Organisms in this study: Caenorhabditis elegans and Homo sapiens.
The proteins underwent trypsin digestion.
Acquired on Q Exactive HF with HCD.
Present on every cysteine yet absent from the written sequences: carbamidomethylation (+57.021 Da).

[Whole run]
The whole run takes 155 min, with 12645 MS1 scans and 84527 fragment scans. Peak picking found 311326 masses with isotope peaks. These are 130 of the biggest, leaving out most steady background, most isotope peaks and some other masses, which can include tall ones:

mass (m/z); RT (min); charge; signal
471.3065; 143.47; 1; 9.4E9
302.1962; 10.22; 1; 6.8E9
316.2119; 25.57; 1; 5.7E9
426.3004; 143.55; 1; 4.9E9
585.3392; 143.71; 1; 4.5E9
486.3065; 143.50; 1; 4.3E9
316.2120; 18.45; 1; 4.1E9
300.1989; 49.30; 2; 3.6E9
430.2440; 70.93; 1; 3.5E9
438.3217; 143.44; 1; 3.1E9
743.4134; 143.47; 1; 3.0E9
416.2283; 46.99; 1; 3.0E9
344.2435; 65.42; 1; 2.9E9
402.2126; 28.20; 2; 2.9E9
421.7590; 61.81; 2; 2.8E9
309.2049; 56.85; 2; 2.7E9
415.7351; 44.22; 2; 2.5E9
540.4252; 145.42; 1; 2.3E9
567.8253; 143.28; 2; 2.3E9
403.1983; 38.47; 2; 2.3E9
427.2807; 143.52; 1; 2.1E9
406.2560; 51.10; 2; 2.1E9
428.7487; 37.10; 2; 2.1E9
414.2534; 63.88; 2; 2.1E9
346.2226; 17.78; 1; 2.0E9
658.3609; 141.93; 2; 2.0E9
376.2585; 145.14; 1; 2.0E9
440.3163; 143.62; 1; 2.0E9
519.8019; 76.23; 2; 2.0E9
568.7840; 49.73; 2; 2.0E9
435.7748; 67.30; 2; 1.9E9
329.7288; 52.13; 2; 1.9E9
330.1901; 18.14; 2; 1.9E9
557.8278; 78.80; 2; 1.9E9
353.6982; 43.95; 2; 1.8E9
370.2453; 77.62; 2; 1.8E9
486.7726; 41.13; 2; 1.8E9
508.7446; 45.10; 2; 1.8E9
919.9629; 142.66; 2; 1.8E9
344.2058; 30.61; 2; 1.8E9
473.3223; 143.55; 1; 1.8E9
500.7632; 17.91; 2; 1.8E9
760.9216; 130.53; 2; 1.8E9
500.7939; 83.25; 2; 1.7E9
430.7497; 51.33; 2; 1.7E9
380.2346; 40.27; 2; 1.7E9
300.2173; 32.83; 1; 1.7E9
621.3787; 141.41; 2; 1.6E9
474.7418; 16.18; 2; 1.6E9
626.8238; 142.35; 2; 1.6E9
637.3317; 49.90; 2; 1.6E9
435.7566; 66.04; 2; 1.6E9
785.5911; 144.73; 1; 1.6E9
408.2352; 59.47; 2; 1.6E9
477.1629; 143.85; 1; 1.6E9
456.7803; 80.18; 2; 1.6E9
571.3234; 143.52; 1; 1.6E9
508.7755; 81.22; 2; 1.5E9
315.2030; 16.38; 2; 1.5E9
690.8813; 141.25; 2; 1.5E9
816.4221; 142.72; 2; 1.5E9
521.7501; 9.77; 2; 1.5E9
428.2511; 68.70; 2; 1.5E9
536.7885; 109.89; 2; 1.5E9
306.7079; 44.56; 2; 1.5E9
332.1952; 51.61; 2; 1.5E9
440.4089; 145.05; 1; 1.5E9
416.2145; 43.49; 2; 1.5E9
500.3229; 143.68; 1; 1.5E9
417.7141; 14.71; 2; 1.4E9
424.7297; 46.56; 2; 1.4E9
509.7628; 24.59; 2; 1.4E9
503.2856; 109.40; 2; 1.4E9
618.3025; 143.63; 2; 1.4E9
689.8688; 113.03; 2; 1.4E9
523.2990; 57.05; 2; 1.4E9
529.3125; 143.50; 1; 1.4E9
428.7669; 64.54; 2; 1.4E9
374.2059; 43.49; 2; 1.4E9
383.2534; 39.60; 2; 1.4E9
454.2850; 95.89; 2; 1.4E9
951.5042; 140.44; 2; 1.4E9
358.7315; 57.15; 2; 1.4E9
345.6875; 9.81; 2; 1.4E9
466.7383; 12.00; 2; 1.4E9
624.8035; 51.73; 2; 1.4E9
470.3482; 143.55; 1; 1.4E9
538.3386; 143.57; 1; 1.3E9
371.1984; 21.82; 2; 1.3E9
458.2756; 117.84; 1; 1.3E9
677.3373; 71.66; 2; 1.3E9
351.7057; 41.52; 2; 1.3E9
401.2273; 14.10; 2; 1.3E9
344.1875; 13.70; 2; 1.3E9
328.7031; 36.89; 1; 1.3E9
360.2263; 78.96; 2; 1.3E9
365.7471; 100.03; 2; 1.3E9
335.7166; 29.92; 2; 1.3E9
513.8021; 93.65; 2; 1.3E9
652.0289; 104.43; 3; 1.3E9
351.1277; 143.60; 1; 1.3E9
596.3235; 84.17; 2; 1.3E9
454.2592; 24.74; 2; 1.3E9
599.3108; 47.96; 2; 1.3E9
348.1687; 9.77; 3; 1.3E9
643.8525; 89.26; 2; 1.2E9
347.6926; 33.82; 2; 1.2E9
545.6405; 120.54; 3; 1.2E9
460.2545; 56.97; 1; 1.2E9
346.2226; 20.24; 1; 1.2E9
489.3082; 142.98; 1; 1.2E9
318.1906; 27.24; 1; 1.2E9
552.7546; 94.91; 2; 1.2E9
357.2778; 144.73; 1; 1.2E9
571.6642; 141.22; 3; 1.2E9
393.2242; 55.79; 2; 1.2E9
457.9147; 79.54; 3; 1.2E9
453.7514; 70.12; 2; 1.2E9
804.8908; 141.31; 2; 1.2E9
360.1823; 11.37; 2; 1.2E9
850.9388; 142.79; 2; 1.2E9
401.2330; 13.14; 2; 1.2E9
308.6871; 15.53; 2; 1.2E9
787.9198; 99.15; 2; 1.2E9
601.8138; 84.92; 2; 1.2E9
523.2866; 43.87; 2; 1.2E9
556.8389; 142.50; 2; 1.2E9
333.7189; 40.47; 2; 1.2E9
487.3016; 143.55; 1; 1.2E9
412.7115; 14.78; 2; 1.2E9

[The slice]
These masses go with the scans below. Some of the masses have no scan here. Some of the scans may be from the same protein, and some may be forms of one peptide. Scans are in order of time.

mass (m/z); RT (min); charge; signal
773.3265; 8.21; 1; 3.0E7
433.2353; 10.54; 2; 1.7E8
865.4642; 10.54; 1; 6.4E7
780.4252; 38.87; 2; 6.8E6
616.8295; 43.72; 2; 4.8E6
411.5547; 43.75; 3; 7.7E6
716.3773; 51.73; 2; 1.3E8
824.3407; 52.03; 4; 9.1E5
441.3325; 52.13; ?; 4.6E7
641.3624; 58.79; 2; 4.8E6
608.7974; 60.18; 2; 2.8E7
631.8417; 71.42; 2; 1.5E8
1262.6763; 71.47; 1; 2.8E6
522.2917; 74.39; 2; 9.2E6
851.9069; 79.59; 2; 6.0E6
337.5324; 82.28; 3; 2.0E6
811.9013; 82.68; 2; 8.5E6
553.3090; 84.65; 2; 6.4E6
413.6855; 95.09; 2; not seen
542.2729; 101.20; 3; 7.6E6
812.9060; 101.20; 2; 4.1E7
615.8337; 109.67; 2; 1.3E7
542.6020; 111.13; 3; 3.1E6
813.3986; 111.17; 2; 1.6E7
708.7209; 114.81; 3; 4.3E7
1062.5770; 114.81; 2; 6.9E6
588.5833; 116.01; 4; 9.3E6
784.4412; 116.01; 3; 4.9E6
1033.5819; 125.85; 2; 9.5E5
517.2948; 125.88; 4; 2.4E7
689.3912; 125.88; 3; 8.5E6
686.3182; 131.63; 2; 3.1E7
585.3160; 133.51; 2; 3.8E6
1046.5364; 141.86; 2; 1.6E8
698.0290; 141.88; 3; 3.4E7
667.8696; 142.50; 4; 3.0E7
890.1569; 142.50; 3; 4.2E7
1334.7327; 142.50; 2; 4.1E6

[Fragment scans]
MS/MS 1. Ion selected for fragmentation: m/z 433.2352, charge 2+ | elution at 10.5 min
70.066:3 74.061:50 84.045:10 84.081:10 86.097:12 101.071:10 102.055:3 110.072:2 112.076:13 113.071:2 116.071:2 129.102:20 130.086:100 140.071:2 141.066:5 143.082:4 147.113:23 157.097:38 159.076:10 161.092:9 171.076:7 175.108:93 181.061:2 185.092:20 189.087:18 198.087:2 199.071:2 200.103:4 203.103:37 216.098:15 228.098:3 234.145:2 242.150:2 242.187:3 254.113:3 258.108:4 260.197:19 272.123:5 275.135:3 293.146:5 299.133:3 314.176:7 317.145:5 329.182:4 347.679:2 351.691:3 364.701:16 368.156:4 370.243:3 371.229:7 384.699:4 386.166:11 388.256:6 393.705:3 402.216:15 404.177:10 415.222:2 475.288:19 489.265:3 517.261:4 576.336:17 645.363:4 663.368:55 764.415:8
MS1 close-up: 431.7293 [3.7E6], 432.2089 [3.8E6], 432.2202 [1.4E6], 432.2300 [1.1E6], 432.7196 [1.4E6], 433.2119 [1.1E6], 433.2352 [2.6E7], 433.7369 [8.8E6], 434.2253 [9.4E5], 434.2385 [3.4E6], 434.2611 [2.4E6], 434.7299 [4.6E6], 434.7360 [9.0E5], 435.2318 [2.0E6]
Candidates, best first:
1) TTSTSQLK [very strong]
Peak assignments: y1 147.113; y2 260.197; y3 388.256; y4 475.288; y5 576.336; y6 663.368; y7 764.415; b2 203.103; y1-H2O 129.102; y1-NH3 130.086; y2-H2O 242.187; y3-H2O 370.243; y3-NH3 371.229; y6-H2O 645.363; b2-H2O 185.092; b3-H2O 272.123; a1 74.061; a2 175.108; TS-CO internal 161.092; TS-H2O internal 171.076; TS internal 189.087; SQ-H2O internal 198.087; SQ internal 216.098; QL internal 242.150; TSQ-H2O internal 299.133; TSQ internal 317.145; SQL internal 329.182; STSQ internal 404.177; imm Q-NH3 84.045; imm K-NH3 84.081; imm L/I 86.097; imm Q 101.071

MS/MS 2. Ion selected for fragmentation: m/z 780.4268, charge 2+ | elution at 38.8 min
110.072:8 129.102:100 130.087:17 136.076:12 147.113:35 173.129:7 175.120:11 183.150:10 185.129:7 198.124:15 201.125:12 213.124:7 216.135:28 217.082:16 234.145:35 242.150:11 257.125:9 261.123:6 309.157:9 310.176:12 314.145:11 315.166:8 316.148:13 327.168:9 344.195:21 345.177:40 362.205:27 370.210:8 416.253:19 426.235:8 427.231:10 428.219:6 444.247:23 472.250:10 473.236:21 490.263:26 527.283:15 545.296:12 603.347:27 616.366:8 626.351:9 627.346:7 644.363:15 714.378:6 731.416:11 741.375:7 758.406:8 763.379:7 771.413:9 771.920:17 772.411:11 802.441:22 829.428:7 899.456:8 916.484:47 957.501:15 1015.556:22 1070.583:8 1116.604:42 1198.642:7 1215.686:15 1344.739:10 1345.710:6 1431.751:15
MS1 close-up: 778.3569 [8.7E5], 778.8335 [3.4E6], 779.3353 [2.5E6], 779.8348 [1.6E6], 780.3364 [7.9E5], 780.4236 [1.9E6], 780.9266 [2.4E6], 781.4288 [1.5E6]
Candidates, best first:
1) KSEVTVNAQLQQSK [very strong]
Peak assignments: y1 147.113; y2 234.145; y3 362.205; y4 490.263; y5 603.347; y6 731.416; y7 802.441; y8 916.484; y9 1015.556; y10 1116.604; y11 1215.686; y13 1431.751; b2 216.135; b3 345.177; b4 444.247; b5 545.296; b6 644.363; b7 758.406; b9 957.501; b10 1070.583; b11 1198.642; y1-H2O 129.102; y1-NH3 130.087; y3-H2O 344.195; y4-H2O 472.250; y4-NH3 473.236; y6-NH3 714.378; y8-NH3 899.456; b2-H2O 198.124; b3-H2O 327.168; b4-H2O 426.235; b5-H2O 527.283; b6-H2O 626.351; b6-NH3 627.346; b7-NH3 741.375; a4 416.253; a6 616.366; precursor-H2O 2+ 771.413; precursor-NH3 2+ 771.920; VT-CO internal 173.129; VT internal 201.125; SE internal 217.082; QL internal 242.150; QQ internal 257.125; NAQ internal 314.145; TVN internal 315.166; QLQ internal 370.210; NAQL internal 427.231

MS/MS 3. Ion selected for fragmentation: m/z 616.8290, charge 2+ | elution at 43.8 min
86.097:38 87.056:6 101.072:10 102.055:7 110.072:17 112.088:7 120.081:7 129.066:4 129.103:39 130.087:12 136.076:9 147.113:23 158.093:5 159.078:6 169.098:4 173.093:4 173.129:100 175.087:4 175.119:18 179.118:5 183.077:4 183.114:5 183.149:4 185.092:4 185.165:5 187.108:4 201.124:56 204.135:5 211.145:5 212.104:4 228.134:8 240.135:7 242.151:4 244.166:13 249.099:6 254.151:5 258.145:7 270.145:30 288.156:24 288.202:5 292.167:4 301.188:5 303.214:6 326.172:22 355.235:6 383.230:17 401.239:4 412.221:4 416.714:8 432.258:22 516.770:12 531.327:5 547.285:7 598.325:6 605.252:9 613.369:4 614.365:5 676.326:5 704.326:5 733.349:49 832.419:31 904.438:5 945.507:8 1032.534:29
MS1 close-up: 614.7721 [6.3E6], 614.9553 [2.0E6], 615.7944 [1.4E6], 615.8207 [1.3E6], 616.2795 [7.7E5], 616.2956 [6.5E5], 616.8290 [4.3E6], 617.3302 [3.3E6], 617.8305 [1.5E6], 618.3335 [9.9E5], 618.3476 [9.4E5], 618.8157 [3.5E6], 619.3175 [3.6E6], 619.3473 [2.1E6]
Candidates, best first:
1) SISLVGEDERK [very strong]
Peak assignments: y1 147.113; y2 303.214; y3 432.258; y4 547.285; y5 676.326; y6 733.349; y7 832.419; y7 2+ 416.714; y8 945.507; y9 1032.534; y9 2+ 516.770; b2 201.124; b3 288.156; b4 401.239; y1-H2O 129.103; y1-NH3 130.087; b2-H2O 183.114; b3-H2O 270.145; b4-H2O 383.230; a2 173.129; imm L/I 86.097; imm E 102.055; imm R-NH3 112.088

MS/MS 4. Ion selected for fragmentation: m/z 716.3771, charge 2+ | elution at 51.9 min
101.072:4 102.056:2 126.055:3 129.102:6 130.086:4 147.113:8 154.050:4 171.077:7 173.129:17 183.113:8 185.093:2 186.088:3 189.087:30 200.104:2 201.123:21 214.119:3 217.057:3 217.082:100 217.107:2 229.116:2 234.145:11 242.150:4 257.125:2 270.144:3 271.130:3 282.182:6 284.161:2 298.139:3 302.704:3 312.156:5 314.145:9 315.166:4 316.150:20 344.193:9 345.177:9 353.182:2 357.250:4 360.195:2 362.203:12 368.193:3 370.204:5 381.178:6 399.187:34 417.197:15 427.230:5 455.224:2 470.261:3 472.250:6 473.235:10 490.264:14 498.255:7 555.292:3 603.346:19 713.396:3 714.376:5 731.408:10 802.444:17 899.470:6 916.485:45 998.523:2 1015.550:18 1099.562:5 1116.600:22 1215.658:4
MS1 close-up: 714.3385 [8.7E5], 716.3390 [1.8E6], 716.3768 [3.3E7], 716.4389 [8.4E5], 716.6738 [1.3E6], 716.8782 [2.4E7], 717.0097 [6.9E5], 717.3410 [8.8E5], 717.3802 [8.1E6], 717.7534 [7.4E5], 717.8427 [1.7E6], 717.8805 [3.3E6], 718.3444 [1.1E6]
Compared with scan 2, this peptide measures about 128.10 Da lighter. Shared peaks include scan 2's y3, y4, y5, y6, y7, y8, y9 and y10. Moved by the same mass: scan 2's b3 to 217.082 (b2 here), b4 to 316.150 (b3 here), b5 to 417.197 (b4 here).
Candidates, best first:
1) SEVTVNAQLQQSK [very strong]
Peak assignments: y1 147.113; y2 234.145; y3 362.203; y4 490.264; y5 603.346; y6 731.408; y7 802.444; y8 916.485; y9 1015.550; y10 1116.600; y11 1215.658; b2 217.082; b3 316.150; b4 417.197; y1-H2O 129.102; y1-NH3 130.086; y3-H2O 344.193; y3-NH3 345.177; y4-H2O 472.250; y4-NH3 473.235; y6-H2O 713.396; y6-NH3 714.376; y9-NH3 998.523; b3-H2O 298.139; b4-H2O 399.187; b5-H2O 498.255; a2 189.087; VT-CO internal 173.129; VT-H2O internal 183.113; NA internal 186.088; AQ internal 200.104; VT internal 201.123; VN internal 214.119; EV internal 229.116; QL internal 242.150; QQ internal 257.125; NAQ internal 314.145; TVN internal 315.166; NAQL internal 427.230; imm Q 101.072; imm E 102.056

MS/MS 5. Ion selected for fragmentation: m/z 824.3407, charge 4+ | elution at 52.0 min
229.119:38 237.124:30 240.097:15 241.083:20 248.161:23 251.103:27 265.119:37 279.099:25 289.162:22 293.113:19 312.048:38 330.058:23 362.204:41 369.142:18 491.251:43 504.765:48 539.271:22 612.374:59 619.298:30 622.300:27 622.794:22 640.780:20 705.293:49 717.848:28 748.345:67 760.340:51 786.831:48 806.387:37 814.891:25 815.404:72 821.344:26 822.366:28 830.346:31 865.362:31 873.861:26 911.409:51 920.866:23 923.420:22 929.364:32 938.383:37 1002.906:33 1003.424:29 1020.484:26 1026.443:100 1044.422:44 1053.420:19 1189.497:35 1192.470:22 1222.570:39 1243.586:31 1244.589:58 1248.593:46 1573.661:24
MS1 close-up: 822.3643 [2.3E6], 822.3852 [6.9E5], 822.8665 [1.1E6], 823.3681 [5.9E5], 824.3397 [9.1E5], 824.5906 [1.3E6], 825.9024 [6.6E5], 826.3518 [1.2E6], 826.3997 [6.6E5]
Candidates, best first:
1) KYERDEEQSDEYSSEETYDYEQENTK [very strong]
Peak assignments: y2 248.161; y3 362.204; y4 491.251; y5 619.298; y6 748.345; y7 911.409; y8 1026.443; y9 1189.497; b4 2+ 289.162; b10 2+ 640.780; b11 2+ 705.293; b12 2+ 786.831; b13 2+ 830.346; b14 2+ 873.861; b15 2+ 938.383; b16 2+ 1002.906; b17 2+ 1053.420; b19 2+ 1192.470; y4-H2O 2+ 237.124; b13-H2O 2+ 821.344; b14-NH3 2+ 865.362; b15-H2O 2+ 929.364; b17-H2O 2+ 1044.422; YS internal 251.103; TY internal 265.119; YD internal 279.099; YE internal 293.113

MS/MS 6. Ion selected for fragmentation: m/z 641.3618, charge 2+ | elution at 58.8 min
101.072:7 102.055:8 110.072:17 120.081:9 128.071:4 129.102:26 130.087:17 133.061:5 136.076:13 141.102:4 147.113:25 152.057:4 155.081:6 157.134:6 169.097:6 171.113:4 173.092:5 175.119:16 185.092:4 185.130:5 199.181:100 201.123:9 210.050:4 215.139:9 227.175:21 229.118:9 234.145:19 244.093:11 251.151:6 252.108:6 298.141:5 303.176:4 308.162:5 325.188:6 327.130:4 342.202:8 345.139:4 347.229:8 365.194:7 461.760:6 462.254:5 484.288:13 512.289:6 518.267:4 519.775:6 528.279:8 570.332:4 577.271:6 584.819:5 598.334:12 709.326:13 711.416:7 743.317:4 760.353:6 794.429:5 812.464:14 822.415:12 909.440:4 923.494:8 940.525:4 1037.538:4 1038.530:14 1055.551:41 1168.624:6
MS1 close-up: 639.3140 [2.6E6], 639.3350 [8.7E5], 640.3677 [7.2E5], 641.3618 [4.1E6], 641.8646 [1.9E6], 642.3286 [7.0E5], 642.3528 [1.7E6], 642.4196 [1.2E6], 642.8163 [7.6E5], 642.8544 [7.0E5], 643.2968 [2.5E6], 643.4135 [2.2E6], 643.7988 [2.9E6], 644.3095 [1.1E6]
Candidates, best first:
1) IIDQTLNHLSK [very strong]
Peak assignments: y1 147.113; y2 234.145; y3 347.229; y4 484.288; y5 598.334; y6 711.416; y7 812.464; y8 940.525; y9 1055.551; y9 2+ 528.279; y10 1168.624; y10 2+ 584.819; b2 227.175; b3 342.202; y1-H2O 129.102; y1-NH3 130.087; y8-NH3 923.494; y8-H2O 2+ 461.760; y8-NH3 2+ 462.254; y9-H2O 1037.538; y9-NH3 1038.530; a2 199.181; LS internal 201.123; TL internal 215.139; ID internal 229.118; DQ internal 244.093; HL internal 251.151; NH internal 252.108; DQT-H2O internal 327.130; DQT internal 345.139; LNH internal 365.194; imm Q 101.072; imm H 110.072

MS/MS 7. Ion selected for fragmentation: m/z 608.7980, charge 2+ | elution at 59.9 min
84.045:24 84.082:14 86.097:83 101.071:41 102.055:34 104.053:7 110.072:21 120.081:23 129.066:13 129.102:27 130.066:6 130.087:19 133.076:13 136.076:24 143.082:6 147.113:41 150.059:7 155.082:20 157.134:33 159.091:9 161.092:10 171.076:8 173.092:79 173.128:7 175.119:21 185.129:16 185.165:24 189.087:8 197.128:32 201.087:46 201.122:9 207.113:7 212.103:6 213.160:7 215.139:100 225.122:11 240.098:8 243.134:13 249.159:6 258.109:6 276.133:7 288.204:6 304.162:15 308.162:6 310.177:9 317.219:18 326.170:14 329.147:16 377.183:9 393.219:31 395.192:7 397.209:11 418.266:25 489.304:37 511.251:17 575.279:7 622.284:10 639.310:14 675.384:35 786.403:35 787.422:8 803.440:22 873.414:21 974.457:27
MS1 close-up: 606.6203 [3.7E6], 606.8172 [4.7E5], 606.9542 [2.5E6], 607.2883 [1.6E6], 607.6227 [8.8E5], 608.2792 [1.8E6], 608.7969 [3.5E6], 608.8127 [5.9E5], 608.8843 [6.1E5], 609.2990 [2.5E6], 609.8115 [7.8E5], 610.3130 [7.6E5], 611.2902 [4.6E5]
Candidates, best first:
1) EITSFQNSYK [very strong]
Peak assignments: y1 147.113; y2 310.177; y3 397.209; y4 511.251; y5 639.310; y7 873.414; y8 974.457; b2 243.134; y1-H2O 129.102; y1-NH3 130.087; y5-NH3 622.284; b2-H2O 225.122; b3-H2O 326.170; a1 102.055; a2 215.139; imm E-H2O 84.045; imm K-NH3 84.082; imm L/I 86.097; imm Q 101.071; imm F 120.081; imm Y 136.076

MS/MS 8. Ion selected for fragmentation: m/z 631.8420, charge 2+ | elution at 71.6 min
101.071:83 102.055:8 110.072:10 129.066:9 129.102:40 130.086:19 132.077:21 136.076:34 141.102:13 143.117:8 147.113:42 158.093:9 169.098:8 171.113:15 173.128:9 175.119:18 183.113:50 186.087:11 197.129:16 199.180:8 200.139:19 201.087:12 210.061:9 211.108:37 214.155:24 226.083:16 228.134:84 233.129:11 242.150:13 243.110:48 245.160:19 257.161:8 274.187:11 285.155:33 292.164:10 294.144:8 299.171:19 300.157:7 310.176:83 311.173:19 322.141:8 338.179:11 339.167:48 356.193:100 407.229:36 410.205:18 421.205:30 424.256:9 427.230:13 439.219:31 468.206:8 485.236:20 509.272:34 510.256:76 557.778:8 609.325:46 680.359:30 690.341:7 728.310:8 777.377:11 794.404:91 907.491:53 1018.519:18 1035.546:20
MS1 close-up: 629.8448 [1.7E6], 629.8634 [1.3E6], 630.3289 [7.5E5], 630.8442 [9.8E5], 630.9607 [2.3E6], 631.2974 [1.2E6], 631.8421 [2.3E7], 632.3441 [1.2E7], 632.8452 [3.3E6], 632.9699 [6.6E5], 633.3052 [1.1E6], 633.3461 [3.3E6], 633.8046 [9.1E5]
Candidates, best first:
1) LNQINAVAEYK [very strong]
Peak assignments: y1 147.113; y2 310.176; y3 439.219; y4 510.256; y5 609.325; y6 680.359; y7 794.404; y8 907.491; y9 1035.546; b2 228.134; b3 356.193; y1-H2O 129.102; y1-NH3 130.086; y2-H2O 292.164; y3-H2O 421.205; y7-NH3 777.377; y9-NH3 1018.519; y9-H2O 2+ 509.272; b2-NH3 211.108; b3-H2O 338.179; b3-NH3 339.167; a2 200.139; AV-CO internal 143.117; NA-CO internal 158.093; AV internal 171.113; NA internal 186.087; AE internal 201.087; QI-CO internal 214.155; QI internal 242.150; NQ internal 243.110; NAV internal 285.155; INA internal 299.171; VAE internal 300.157; QINA internal 427.230; imm Q 101.071; imm E 102.055; imm Y 136.076

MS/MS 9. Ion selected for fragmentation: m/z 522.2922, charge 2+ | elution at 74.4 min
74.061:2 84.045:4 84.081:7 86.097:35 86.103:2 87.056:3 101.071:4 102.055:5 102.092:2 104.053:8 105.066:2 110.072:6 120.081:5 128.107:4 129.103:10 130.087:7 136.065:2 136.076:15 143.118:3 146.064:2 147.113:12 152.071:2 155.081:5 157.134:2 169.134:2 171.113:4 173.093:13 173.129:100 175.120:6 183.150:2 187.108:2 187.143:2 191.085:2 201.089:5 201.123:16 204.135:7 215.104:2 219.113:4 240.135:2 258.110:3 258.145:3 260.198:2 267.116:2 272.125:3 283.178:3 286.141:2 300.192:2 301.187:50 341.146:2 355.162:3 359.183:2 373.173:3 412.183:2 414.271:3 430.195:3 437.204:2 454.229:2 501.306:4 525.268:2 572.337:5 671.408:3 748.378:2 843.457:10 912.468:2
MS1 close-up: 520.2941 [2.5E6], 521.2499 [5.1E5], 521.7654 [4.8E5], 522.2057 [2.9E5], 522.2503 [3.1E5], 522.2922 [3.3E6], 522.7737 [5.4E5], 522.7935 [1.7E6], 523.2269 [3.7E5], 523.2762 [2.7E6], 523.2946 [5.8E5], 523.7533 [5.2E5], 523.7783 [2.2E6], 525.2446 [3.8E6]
Candidates, best first:
1) SIGDVASLPGK [very strong]
Peak assignments: y1 147.113; y2 204.135; y3 301.187; y4 414.271; y5 501.306; y6 572.337; y7 671.408; y9 843.457; b2 201.123; b3 258.145; b4 373.173; y1-H2O 129.103; y1-NH3 130.087; y2-NH3 187.108; y3-H2O 283.178; b3-H2O 240.135; b4-H2O 355.162; b5-H2O 454.229; b6-H2O 525.268; a2 173.129; IG-CO internal 143.118; PG internal 155.081; IG internal 171.113; DV internal 215.104; GDV internal 272.125; IGD internal 286.141; imm K-NH3 84.081; imm L/I 86.097

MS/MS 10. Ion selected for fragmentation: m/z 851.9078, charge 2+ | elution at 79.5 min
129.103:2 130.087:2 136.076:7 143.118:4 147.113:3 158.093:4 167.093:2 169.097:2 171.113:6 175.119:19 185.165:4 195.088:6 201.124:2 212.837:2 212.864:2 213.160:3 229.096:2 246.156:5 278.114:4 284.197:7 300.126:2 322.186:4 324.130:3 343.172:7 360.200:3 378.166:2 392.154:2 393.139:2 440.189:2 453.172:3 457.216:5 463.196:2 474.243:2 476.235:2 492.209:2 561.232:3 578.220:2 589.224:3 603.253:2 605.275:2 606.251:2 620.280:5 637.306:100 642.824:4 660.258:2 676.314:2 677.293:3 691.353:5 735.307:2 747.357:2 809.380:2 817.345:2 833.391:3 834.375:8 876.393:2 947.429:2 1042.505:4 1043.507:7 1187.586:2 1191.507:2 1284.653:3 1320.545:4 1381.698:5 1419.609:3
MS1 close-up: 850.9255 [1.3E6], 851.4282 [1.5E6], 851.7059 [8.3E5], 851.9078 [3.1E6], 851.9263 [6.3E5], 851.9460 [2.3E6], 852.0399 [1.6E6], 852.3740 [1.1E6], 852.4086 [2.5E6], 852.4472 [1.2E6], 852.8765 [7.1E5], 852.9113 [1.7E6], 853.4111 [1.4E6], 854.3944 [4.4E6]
Candidates, best first:
1) AVIVEDEAEAAEAEEK [strong]
Peak assignments: y1 147.113; y4 476.235; y5 605.275; y6 676.314; y7 747.357; y8 876.393; y9 947.429; y11 1191.507; y12 1320.545; y13 1419.609; b2 171.113; b3 284.197; y1-H2O 129.103; y1-NH3 130.087; a2 143.118

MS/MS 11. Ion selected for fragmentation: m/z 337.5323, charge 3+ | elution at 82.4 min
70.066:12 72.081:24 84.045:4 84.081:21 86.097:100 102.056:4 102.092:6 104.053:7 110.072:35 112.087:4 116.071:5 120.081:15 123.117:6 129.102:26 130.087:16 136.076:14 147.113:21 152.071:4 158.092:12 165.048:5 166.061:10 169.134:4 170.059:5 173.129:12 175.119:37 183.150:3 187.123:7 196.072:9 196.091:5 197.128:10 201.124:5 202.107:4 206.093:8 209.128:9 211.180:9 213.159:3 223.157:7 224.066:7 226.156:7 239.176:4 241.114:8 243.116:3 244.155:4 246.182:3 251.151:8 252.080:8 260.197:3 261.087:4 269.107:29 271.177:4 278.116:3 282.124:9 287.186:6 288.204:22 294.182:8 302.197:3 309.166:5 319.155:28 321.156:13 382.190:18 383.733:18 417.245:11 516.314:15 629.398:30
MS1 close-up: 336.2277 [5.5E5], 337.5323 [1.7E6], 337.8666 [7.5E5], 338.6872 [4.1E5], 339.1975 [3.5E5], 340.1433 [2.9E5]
Candidates, best first:
1) LMHLVELR [very strong]
Peak assignments: y1 175.119; y2 288.204; y3 417.245; y3 2+ 209.128; y4 516.314; y5 629.398; y6 2+ 383.733; b3 382.190; y1-NH3 158.092; y2-NH3 271.177; LV internal 213.159; HL-CO internal 223.157; MH-CO internal 241.114; HL internal 251.151; MH internal 269.107; imm V 72.081; imm E-H2O 84.045; imm L/I 86.097; imm E 102.056; imm M 104.053; imm H 110.072; imm R-NH3 112.087

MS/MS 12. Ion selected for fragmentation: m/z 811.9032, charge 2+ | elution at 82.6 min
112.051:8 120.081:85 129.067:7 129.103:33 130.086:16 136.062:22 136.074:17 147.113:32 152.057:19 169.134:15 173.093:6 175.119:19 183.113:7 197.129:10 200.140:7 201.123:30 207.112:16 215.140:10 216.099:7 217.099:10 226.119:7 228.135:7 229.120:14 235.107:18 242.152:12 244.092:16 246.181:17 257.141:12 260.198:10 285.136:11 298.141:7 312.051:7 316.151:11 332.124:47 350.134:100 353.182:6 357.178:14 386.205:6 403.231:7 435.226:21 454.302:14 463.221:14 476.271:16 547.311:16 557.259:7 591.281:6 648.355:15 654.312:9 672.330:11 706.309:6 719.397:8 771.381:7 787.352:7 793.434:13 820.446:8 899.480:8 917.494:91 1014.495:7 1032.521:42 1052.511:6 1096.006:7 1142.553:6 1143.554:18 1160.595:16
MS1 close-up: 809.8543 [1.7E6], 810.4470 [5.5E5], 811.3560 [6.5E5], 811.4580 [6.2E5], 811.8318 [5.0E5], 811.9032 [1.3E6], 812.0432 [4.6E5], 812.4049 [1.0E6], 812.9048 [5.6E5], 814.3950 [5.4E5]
Candidates, best first:
1) FSDLQDPTATATEVK [very strong]
Peak assignments: y1 147.113; y2 246.181; y4 476.271; y5 547.311; y6 648.355; y7 719.397; y8 820.446; y9 917.494; y10 1032.521; y11 1160.595; b2 235.107; b3 350.134; b4 463.221; b5 591.281; b6 706.309; y1-H2O 129.103; y1-NH3 130.086; y9-H2O 899.480; y10-H2O 1014.495; y11-H2O 1142.553; y11-NH3 1143.554; b2-H2O 217.099; b3-H2O 332.124; a2 207.112; a4 435.226; TA internal 173.093; DL-CO internal 201.123; QD-CO internal 216.099; DL internal 229.120; LQ internal 242.152; QD internal 244.092; SDL-H2O internal 298.141; SDL internal 316.151; DLQ internal 357.178; imm F 120.081

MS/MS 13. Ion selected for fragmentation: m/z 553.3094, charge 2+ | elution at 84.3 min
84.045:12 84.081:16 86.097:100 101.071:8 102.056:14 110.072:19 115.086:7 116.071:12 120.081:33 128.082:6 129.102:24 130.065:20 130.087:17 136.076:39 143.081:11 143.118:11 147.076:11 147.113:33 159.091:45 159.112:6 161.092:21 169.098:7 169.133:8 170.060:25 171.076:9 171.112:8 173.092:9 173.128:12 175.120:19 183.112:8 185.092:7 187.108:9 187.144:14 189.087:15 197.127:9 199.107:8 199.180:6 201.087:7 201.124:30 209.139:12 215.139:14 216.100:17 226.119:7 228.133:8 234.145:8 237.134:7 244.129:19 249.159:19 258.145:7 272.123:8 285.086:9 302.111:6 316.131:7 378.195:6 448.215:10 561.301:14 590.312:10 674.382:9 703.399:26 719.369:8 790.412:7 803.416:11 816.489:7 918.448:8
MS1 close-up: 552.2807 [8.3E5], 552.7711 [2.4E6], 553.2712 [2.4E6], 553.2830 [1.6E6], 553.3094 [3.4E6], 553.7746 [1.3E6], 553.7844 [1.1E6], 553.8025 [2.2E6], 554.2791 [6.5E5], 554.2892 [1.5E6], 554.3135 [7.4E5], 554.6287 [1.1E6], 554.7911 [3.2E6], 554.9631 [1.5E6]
Candidates, best first:
1) TSTILNSLEK [very strong]
Peak assignments: y1 147.113; y5 590.312; y6 703.399; y7 816.489; b2 189.087; y1-H2O 129.102; y1-NH3 130.087; y2-H2O 258.145; b2-H2O 171.076; b3-H2O 272.123; a2 161.092; imm E-H2O 84.045; imm K-NH3 84.081; imm L/I 86.097; imm E 102.056

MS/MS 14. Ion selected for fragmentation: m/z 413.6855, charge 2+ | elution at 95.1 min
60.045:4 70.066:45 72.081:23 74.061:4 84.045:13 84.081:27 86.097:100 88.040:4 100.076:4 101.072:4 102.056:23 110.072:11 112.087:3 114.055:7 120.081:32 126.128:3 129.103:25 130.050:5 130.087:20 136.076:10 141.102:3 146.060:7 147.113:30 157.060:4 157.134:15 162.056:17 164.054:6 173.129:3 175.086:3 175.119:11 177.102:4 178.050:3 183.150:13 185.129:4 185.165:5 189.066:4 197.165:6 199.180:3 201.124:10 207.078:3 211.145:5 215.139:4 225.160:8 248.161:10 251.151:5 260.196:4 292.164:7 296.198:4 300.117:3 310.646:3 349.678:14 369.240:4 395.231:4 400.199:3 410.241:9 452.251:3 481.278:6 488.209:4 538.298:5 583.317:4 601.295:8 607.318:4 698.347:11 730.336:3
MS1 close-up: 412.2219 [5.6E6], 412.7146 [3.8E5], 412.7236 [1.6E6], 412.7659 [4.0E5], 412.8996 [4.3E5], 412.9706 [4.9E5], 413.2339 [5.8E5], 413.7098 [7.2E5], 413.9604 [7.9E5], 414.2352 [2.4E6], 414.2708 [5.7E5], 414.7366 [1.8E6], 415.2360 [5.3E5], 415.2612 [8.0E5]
Candidates, best first: unidentified

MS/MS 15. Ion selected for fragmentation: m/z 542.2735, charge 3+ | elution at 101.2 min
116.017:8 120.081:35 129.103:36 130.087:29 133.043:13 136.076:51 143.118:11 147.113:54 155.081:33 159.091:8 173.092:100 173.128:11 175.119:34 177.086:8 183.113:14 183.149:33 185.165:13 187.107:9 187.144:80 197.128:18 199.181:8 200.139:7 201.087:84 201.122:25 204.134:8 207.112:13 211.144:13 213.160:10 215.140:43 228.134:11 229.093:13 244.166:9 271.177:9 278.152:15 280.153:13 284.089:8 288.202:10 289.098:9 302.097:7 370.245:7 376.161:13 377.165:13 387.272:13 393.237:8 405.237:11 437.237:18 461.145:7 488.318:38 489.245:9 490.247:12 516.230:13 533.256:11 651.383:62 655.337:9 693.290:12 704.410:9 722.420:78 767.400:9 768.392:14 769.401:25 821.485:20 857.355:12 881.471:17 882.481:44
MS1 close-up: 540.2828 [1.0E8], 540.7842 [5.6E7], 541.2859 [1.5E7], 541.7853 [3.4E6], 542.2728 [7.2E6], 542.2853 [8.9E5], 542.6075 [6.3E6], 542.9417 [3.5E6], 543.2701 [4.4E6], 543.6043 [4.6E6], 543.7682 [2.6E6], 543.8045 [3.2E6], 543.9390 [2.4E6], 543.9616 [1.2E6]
Candidates, best first:
1) TLEGDCQVAYTVIR [very strong]
Peak assignments: y1 175.119; y2 288.202; y3 387.272; y4 488.318; y5 651.383; y6 722.420; y7 821.485; b2 215.140; b5 516.230; y2-NH3 271.177; y3-NH3 370.245; y6-H2O 704.410; b2-H2O 197.128; a2 187.144; EGD-H2O internal 284.089; EGD internal 302.097; GDCQ internal 461.145; imm C(cam) 133.043; imm Y 136.076

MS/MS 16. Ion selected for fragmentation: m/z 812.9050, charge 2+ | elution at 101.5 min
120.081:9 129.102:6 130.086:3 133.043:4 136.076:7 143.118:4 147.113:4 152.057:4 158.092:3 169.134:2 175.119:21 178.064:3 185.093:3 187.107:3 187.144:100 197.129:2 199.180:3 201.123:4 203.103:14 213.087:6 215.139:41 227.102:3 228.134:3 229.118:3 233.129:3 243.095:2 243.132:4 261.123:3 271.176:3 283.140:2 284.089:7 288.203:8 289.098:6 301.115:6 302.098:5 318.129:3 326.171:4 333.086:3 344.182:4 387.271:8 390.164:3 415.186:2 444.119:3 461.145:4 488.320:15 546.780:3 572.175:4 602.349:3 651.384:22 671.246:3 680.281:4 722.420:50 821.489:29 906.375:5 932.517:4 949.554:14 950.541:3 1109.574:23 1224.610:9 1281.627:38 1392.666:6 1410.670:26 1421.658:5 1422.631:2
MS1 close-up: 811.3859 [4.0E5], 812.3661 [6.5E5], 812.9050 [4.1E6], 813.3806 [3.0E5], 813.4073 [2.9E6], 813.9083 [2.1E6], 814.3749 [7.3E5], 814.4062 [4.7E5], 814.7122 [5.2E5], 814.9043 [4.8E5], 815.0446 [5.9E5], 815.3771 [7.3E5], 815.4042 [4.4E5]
The same neutral mass as scan 15, in a different charge state and at about the same time. The peaks in common include that scan's b2, y1, y2, y3, y4, y5, y6 and y7.
Candidates, best first:
1) TLEGDCQVAYTVIR [very strong]
Peak assignments: y1 175.119; y2 288.203; y3 387.271; y4 488.320; y5 651.384; y6 722.420; y7 821.489; y8 949.554; y9 1109.574; y10 1224.610; y11 1281.627; y12 1410.670; b2 215.139; b3 344.182; y1-NH3 158.092; y2-NH3 271.176; y8-NH3 932.517; y9-NH3 2+ 546.780; y12-H2O 1392.666; b2-H2O 197.129; b3-H2O 326.171; a2 187.144; TV internal 201.123; QV internal 228.134; LE internal 243.132; EGD-H2O internal 284.089; CQ internal 289.098; EGD internal 302.098; GDC internal 333.086; LEGD internal 415.186; GDCQ internal 461.145; imm C(cam) 133.043; imm Y 136.076

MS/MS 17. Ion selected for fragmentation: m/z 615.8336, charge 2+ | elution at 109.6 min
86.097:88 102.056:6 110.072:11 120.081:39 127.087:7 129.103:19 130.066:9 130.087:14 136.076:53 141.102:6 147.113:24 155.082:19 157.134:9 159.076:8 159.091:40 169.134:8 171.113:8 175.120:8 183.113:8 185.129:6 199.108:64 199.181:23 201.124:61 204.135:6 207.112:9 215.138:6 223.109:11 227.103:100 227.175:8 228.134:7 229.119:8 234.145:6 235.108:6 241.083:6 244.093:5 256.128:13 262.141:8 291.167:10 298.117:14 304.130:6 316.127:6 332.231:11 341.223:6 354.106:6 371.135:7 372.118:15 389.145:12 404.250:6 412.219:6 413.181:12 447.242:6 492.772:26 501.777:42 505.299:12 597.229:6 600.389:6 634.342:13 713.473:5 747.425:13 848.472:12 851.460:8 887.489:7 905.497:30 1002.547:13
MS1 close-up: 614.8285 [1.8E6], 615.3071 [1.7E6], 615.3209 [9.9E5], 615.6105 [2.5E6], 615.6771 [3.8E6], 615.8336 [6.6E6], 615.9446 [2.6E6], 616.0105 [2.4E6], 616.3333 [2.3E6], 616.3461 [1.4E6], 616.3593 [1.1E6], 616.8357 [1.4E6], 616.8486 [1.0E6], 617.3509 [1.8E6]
Candidates, best first:
1) DLPGTLETLGSK [very strong]
Peak assignments: y1 147.113; y2 234.145; y3 291.167; y4 404.250; y5 505.299; y6 634.342; y7 747.425; y8 848.472; y9 905.497; y10 1002.547; y10 2+ 501.777; b2 229.119; y1-H2O 129.103; y1-NH3 130.087; y9-H2O 887.489; y10-H2O 2+ 492.772; a2 201.124; PGT internal 256.128; imm L/I 86.097; imm E 102.056

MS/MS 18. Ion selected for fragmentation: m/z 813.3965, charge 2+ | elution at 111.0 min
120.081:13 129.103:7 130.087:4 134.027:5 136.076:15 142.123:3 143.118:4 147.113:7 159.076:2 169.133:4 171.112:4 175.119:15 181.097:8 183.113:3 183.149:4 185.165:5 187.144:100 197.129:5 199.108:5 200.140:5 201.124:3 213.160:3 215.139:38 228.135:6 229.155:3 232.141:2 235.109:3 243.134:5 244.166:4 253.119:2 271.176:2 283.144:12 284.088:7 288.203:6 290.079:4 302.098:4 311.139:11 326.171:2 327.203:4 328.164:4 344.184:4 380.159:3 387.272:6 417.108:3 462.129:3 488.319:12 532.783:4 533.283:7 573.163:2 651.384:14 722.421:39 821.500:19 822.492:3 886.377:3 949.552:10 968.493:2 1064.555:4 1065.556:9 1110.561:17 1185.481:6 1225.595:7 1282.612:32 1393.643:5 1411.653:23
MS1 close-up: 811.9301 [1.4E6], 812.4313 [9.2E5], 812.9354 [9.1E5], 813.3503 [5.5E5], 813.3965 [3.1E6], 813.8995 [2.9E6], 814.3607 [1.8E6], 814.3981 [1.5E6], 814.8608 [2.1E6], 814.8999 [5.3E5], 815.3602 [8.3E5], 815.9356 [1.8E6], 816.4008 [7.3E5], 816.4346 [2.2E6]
Relative to scan 15, the neutral mass is about 0.98 Da heavier. Recurring here: scan 15's b2, y1, y2, y3, y4, y5 and y6.
Candidates, best first:
1) TLEGDCQ(+0.98)VAYTVIR [very strong]
Peak assignments: y1 175.119; y2 288.203; y3 387.272; y4 488.319; y5 651.384; y6 722.421; y9 1110.561; y10 1225.595; y11 1282.612; y12 1411.653; b2 215.139; b3 344.184; y2-NH3 271.176; y12-H2O 1393.643; b2-H2O 197.129; b3-H2O 326.171; a2 187.144; VA-CO internal 143.118; VA internal 171.112; TV-H2O internal 183.113; VI-CO internal 185.165; TV internal 201.124; VI internal 213.160; AY internal 235.109; LE internal 243.134; EGD-H2O internal 284.088; CQ(+0.98) internal 290.079; EGD internal 302.098; EGDC internal 462.129; imm Y 136.076

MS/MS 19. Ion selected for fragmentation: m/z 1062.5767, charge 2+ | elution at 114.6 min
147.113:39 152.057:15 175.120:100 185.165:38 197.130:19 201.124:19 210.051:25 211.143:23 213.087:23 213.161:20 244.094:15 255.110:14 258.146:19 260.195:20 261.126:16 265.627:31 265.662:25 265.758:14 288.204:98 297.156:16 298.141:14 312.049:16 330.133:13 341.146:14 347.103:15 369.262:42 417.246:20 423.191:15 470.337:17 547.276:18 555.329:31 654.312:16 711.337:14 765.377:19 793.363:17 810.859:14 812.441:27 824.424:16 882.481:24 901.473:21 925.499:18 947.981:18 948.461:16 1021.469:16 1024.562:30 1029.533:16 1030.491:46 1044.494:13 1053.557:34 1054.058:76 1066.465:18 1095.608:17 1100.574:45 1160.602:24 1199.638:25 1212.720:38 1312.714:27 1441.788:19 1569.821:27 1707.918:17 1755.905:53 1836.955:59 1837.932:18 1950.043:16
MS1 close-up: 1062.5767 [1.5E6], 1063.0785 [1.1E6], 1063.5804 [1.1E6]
Candidates, best first:
1) VIRGEQEIVAQLQNEEIR [very strong]
Peak assignments: y1 175.120; y2 288.204; y3 417.246; y7 901.473; y8 1029.533; y9 1100.574; y10 1199.638; y11 1312.714; y12 1441.788; y13 1569.821; y15 1755.905; b2 213.161; b3 369.262; b5 555.329; b7 812.441; b8 925.499; b9 1024.562; b10 1095.608; b15 1707.918; b16 1836.955; b17 1950.043; y16-NH3 2+ 947.981; a2 185.165; precursor-H2O 2+ 1053.557; precursor-NH3 2+ 1054.058; NE internal 244.094

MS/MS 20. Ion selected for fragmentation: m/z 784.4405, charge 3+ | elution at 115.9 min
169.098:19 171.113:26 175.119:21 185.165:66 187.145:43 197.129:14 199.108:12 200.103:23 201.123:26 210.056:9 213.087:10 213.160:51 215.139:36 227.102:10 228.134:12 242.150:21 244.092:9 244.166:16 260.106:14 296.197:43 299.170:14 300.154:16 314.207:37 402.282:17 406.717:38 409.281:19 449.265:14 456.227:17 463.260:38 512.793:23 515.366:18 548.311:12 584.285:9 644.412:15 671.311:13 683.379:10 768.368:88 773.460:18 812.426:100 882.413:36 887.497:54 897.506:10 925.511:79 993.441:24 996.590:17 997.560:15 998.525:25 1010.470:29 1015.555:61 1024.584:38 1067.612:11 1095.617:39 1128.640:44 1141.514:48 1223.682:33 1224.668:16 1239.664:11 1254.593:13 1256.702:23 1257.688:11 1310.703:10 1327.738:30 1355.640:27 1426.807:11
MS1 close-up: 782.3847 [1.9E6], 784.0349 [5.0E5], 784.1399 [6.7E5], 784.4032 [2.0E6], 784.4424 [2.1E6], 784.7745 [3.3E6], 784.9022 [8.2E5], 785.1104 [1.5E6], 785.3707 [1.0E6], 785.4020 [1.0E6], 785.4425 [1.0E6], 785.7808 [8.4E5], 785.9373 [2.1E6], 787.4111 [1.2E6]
Relative to scan 19, the neutral mass is about 227.16 Da heavier. Shared peaks include scan 19's b2, b7, b8, b9 and b10. Moved by the same mass: scan 19's y1 to 402.282 (y3 here), y2 to 515.366 (y4 here), y3 to 644.412 (y5 here), y7 to 1128.640 (y9 here), y8 to 1256.702 (y10 here).
Candidates, best first:
1) VIRGEQEIVAQLQNEEIRVK [very strong]
Peak assignments: y3 402.282; y4 515.366; y5 644.412; y6 773.460; y7 887.497; y8 1015.555; y9 1128.640; y10 1256.702; y11 1327.738; y12 1426.807; b2 213.160; b6 683.379; b7 812.426; b7 2+ 406.717; b8 925.511; b8 2+ 463.260; b9 1024.584; b9 2+ 512.793; b10 1095.617; b10 2+ 548.311; b11 1223.682; y8-NH3 998.525; y10-NH3 1239.664; y11-NH3 1310.703; a2 185.165; a9 996.590; VA internal 171.113; AQ internal 200.103; QL internal 242.150; NE internal 244.092; VAQ internal 299.170

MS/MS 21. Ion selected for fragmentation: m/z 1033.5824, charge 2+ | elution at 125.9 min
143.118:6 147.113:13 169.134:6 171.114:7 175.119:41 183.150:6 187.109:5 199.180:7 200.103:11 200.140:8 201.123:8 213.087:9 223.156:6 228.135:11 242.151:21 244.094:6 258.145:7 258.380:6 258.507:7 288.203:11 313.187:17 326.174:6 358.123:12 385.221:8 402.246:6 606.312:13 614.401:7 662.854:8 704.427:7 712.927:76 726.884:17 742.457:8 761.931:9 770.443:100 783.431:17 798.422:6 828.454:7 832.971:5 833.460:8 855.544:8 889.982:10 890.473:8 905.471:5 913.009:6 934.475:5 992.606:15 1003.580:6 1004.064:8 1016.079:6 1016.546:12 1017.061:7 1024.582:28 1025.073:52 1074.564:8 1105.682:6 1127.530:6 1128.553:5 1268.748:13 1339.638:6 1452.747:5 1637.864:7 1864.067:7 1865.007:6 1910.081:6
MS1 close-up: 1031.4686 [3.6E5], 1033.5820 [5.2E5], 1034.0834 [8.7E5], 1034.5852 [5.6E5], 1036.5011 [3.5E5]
Candidates, best first:
1) IQAVDDRYIHLQLVNIR [very strong]
Peak assignments: y1 175.119; y2 288.203; y3 402.246; y5 614.401; y6 742.457; y7 855.544; y8 992.606; y9 1105.682; y10 1268.748; y11 2+ 712.927; y12 2+ 770.443; y15 2+ 913.009; b2 242.151; b3 313.187; b7 798.422; b9 1074.564; b10 2+ 606.312; b11 2+ 662.854; b12 1452.747; b12 2+ 726.884; b13 2+ 783.431; b14 2+ 832.971; b15 2+ 889.982; y3-NH3 385.221; y12-NH3 2+ 761.931; y13-NH3 1637.864; precursor-H2O 2+ 1024.582; precursor-NH3 2+ 1025.073; AV-CO internal 143.118; AV internal 171.114; QA internal 200.103; NI-CO internal 200.140; NI internal 228.135

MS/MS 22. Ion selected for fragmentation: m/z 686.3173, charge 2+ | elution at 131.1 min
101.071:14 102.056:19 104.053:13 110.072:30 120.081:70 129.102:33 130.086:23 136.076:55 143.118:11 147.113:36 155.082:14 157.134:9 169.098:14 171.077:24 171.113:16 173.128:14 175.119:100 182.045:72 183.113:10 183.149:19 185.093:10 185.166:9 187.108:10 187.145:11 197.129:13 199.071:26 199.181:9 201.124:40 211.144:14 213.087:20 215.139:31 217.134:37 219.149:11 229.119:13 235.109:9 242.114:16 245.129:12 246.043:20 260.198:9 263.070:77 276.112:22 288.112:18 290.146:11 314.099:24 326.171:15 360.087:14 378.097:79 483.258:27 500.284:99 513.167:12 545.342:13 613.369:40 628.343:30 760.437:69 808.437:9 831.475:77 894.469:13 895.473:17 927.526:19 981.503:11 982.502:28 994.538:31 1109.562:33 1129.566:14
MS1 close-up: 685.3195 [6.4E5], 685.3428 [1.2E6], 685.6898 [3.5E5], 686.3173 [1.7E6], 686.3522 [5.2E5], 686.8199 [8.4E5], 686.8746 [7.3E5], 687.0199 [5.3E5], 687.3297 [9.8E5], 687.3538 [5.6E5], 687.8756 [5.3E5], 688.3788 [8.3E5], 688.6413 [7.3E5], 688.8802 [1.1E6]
Candidates, best first:
1) DM(+15.99)DYAFLPIDR [very strong]
Peak assignments: y1 175.119; y2 290.146; y4 500.284; y5 613.369; y6 760.437; y7 831.475; y8 994.538; y9 1109.562; b2 263.070; b3 378.097; y4-NH3 483.258; b2-CH4SO 199.071; b3-CH4SO 314.099; b3-H2O 360.087; LP-CO internal 183.149; ID-CO internal 201.124; LP internal 211.144; ID internal 229.119; YA internal 235.109; PID internal 326.171; imm M 104.053; imm F 120.081; imm Y 136.076

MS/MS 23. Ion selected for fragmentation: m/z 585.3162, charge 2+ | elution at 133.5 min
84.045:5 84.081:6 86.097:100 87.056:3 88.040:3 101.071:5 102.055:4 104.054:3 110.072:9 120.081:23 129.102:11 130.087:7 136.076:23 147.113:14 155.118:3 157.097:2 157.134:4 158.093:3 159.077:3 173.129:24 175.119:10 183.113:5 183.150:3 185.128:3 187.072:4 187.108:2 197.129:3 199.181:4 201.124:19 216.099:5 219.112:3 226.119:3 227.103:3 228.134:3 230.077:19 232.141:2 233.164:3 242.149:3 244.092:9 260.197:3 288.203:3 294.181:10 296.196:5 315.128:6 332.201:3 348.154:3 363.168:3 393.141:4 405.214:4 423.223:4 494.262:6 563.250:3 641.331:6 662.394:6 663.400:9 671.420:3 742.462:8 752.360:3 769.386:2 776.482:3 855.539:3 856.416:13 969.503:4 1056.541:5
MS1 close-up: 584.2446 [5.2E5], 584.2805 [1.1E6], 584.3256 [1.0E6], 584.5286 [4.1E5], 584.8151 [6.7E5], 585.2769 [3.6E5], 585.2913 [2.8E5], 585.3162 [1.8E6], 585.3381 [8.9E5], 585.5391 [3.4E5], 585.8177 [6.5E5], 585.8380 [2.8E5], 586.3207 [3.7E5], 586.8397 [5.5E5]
Candidates, best first:
1) LSLSQFAEFK [very strong]
Peak assignments: y1 147.113; y2 294.181; y3 423.223; y4 494.262; y5 641.331; y6 769.386; y7 856.416; y8 969.503; y9 1056.541; b2 201.124; y1-H2O 129.102; y1-NH3 130.087; y3-H2O 405.214; y6-NH3 752.360; b2-H2O 183.113; b3-H2O 296.196; a2 173.129; SQ internal 216.099; FA internal 219.112; FAE internal 348.154; SQF internal 363.168; imm E-H2O 84.045; imm K-NH3 84.081; imm L/I 86.097; imm Q 101.071; imm E 102.055; imm F 120.081

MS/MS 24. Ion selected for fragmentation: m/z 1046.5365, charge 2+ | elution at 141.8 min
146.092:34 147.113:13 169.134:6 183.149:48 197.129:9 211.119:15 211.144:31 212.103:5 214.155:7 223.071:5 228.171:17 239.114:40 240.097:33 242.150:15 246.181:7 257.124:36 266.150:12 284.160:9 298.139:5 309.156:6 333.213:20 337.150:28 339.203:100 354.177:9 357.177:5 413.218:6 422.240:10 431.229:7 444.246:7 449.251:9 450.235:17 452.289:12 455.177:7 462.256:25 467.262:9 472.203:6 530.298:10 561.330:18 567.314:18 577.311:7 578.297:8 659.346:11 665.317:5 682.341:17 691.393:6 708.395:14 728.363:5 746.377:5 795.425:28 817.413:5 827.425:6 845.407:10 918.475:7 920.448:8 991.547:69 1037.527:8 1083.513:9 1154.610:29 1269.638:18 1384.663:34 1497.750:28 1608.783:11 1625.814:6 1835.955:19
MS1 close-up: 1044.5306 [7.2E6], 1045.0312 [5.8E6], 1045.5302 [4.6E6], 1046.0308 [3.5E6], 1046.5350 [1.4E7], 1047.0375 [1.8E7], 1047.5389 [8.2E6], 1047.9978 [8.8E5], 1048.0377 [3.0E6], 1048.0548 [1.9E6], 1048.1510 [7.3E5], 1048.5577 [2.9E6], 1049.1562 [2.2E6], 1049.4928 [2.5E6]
Candidates, best first:
1) QQPLQLDDYPVSFVESVK [very strong]
Peak assignments: y1 147.113; y2 246.181; y3 333.213; y4 462.256; y5 561.330; y7 795.425; y9 991.547; y10 1154.610; y11 1269.638; y13 1497.750; y14 1625.814; y16 1835.955; y16 2+ 918.475; b2 257.124; b3 354.177; b4 467.262; b12 1384.663; y2-H2O 228.171; y4-H2O 444.246; y14-NH3 1608.783; b2-H2O 239.114; b2-NH3 240.097; b3-NH3 337.150; b4-H2O 449.251; b4-NH3 450.235; b5-H2O 577.311; b5-NH3 578.297; b8-H2O 920.448; b9-H2O 1083.513; precursor-H2O 2+ 1037.527; PV-CO internal 169.134; PL-CO internal 183.149; PV internal 197.129; PL internal 211.144; LQ-CO internal 214.155; LQ internal 242.150; PVS-H2O internal 266.150; PVS internal 284.160; QPL internal 339.203; QLD internal 357.177; PVSF internal 431.229; PLQL internal 452.289; QLDD internal 472.203; PVSFV internal 530.298; PLQLD internal 567.314; PLQLDD internal 682.341

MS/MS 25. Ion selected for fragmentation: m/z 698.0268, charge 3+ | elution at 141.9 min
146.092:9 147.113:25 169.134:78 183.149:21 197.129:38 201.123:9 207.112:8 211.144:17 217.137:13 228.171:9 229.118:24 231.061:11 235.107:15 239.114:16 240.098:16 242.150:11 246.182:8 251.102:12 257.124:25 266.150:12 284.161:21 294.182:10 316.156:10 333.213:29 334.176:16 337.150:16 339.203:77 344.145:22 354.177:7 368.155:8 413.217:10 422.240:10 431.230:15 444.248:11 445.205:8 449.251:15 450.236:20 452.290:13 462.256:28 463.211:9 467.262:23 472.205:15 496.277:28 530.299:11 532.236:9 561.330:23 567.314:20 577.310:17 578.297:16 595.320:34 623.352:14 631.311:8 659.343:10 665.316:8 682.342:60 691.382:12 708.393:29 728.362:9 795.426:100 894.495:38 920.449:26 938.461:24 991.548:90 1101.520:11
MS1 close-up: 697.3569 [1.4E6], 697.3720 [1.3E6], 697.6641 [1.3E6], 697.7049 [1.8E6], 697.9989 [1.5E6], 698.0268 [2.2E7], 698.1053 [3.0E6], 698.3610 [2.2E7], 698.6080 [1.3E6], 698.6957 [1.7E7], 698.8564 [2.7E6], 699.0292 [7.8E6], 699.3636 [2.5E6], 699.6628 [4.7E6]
Same neutral mass as scan 24, at another charge and at about the same time. The peaks in common include scan 24's b4, y1, y2, y3, y4, y5, y7 and y9.
Candidates, best first:
1) QQPLQLDDYPVSFVESVK [very strong]
Peak assignments: y1 147.113; y2 246.182; y3 333.213; y4 462.256; y5 561.330; y7 795.426; y8 894.495; y9 991.548; y9 2+ 496.277; b2 257.124; b3 354.177; b4 467.262; b5 595.320; b8 938.461; b9 1101.520; y2-H2O 228.171; y4-H2O 444.248; b2-H2O 239.114; b2-NH3 240.098; b3-NH3 337.150; b4-H2O 449.251; b4-NH3 450.236; b5-H2O 577.310; b5-NH3 578.297; b6-NH3 691.382; b8-H2O 920.449; PV-CO internal 169.134; PL-CO internal 183.149; PV internal 197.129; LD-CO internal 201.123; SF-CO internal 207.112; PL internal 211.144; LD internal 229.118; DD internal 231.061; SF internal 235.107; LQ internal 242.150; PVS-H2O internal 266.150; PVS internal 284.161; VSF internal 334.176; QPL internal 339.203; LDD internal 344.145; PVSF internal 431.230; PLQL internal 452.290; QLDD internal 472.205; PVSFV internal 530.299; PLQLD internal 567.314; PVSFVE internal 659.343; PLQLDD internal 682.342

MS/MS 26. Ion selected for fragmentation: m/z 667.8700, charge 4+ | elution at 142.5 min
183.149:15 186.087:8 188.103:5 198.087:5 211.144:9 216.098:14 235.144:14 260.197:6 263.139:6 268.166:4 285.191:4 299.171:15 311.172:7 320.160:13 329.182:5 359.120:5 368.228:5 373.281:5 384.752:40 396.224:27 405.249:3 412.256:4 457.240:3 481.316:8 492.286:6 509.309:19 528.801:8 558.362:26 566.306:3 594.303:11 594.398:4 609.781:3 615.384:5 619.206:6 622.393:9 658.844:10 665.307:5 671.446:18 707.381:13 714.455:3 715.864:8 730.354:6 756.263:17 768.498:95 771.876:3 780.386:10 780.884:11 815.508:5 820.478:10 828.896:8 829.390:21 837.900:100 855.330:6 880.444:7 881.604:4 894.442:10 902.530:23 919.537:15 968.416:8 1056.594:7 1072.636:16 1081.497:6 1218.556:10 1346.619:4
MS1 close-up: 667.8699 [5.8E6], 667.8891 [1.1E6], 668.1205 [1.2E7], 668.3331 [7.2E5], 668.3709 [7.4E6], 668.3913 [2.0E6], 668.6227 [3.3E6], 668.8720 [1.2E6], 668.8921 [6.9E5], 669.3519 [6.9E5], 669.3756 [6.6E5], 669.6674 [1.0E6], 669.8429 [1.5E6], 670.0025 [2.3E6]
Candidates, best first:
1) NTIQHILVHMENEDILPLGQILK [very strong]
Peak assignments: y2 260.197; y3 373.281; y5 558.362; y6 671.446; y7 768.498; y7 2+ 384.752; b2 216.098; b3 329.182; b4 457.240; b5 594.303; b6 707.381; b8 919.537; b9 1056.594; b9 2+ 528.801; b11 2+ 658.844; b12 2+ 715.864; b13 2+ 780.386; b14 2+ 837.900; b15 2+ 894.442; b2-H2O 198.087; b3-H2O 311.172; b13-NH3 2+ 771.876; b14-H2O 2+ 828.896; b14-NH3 2+ 829.390; a2 188.103; a5 566.306; LP-CO internal 183.149; GQ internal 186.087; LP internal 211.144; PLG internal 268.166; LGQ internal 299.171; NED internal 359.120; PLGQ internal 396.224; LGQI internal 412.256; PLGQI internal 509.309; PLGQIL internal 622.393; b13 2+ isotope 780.884

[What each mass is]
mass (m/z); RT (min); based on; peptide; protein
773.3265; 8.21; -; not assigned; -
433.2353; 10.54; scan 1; TTSTSQLK; vit-2 (or a close relative)
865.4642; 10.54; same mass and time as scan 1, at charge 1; TTSTSQLK; vit-2 (or a close relative)
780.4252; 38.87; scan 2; KSEVTVNAQLQQSK; vit-2 (or a close relative)
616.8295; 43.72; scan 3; SISLVGEDERK; ddx-27
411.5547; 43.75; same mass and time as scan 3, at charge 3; SISLVGEDERK; ddx-27
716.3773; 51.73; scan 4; SEVTVNAQLQQSK; vit-2 (or a close relative)
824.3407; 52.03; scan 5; KYERDEEQSDEYSSEETYDYEQENTK; vit-2
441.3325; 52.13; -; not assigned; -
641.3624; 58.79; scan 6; IIDQTLNHLSK; vps-20
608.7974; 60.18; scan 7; EITSFQNSYK; Protein-tyrosine-phosphatase (Q95XJ2)
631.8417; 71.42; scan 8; LNQINAVAEYK; vit-2 (or a close relative)
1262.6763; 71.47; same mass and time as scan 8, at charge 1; LNQINAVAEYK; vit-2 (or a close relative)
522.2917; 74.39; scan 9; SIGDVASLPGK; Protein-tyrosine-phosphatase (Q95XJ2)
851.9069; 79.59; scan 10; AVIVEDEAEAAEAEEK; ddx-27
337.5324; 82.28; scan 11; LMHLVELR; Protein-tyrosine-phosphatase (Q95XJ2)
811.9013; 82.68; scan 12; FSDLQDPTATATEVK; Protein-tyrosine-phosphatase (Q95XJ2)
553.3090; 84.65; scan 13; TSTILNSLEK; Protein-tyrosine-phosphatase (Q95XJ2)
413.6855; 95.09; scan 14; not assigned; -
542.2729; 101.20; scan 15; TLEGDCQVAYTVIR; vit-2 (or a close relative)
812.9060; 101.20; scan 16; TLEGDCQVAYTVIR; vit-2 (or a close relative)
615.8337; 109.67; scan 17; DLPGTLETLGSK; Protein-tyrosine-phosphatase (Q95XJ2)
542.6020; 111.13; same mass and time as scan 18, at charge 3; TLEGDCQ(+0.98)VAYTVIR; vit-2 (or a close relative)
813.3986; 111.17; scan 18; TLEGDCQ(+0.98)VAYTVIR; vit-2 (or a close relative)
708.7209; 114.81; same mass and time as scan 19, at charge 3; VIRGEQEIVAQLQNEEIR; vit-2 (or a close relative)
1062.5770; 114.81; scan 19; VIRGEQEIVAQLQNEEIR; vit-2 (or a close relative)
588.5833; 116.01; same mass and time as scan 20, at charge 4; VIRGEQEIVAQLQNEEIRVK; vit-2 (or a close relative)
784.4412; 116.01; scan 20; VIRGEQEIVAQLQNEEIRVK; vit-2 (or a close relative)
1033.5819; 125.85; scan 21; IQAVDDRYIHLQLVNIR; vit-2
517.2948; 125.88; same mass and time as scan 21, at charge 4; IQAVDDRYIHLQLVNIR; vit-2
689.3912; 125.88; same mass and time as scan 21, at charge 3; IQAVDDRYIHLQLVNIR; vit-2
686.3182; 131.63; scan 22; DM(+15.99)DYAFLPIDR; vit-2
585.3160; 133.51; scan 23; LSLSQFAEFK; Protein-tyrosine-phosphatase (Q95XJ2)
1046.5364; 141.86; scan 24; QQPLQLDDYPVSFVESVK; vit-2
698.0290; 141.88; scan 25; QQPLQLDDYPVSFVESVK; vit-2
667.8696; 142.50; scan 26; NTIQHILVHMENEDILPLGQILK; vit-2
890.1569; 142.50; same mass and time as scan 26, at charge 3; NTIQHILVHMENEDILPLGQILK; vit-2
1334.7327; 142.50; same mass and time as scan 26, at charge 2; NTIQHILVHMENEDILPLGQILK; vit-2

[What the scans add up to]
- Scans 1, 2, 4, 5, 8, 15, 16, 18, 19, 20, 21, 22, 24, 25 and 26: 12 peptides of Vitellogenin-2 (vit-2, P05690). These scans cover residues 60-76, 180-193, 366-373, 402-424, 778-788, 1166-1179, 1207-1217, 1364-1383, 1491-1516 and 1588-1605 of its 1613 residues. 7 of the peptides could also come from a close relative.
- Scans 3 and 10: 2 peptides of RNA helicase (ddx-27, Q95XM9). These scans cover residues 80-95 and 493-503 of its 739 residues.
- Scans 7, 9, 11, 12, 13, 17 and 23: 7 peptides of Protein-tyrosine-phosphatase (CELE_Y69A2AR.19, Q95XJ2). These scans cover residues 265-275, 329-340, 367-374 and 552-596 of its 1338 residues.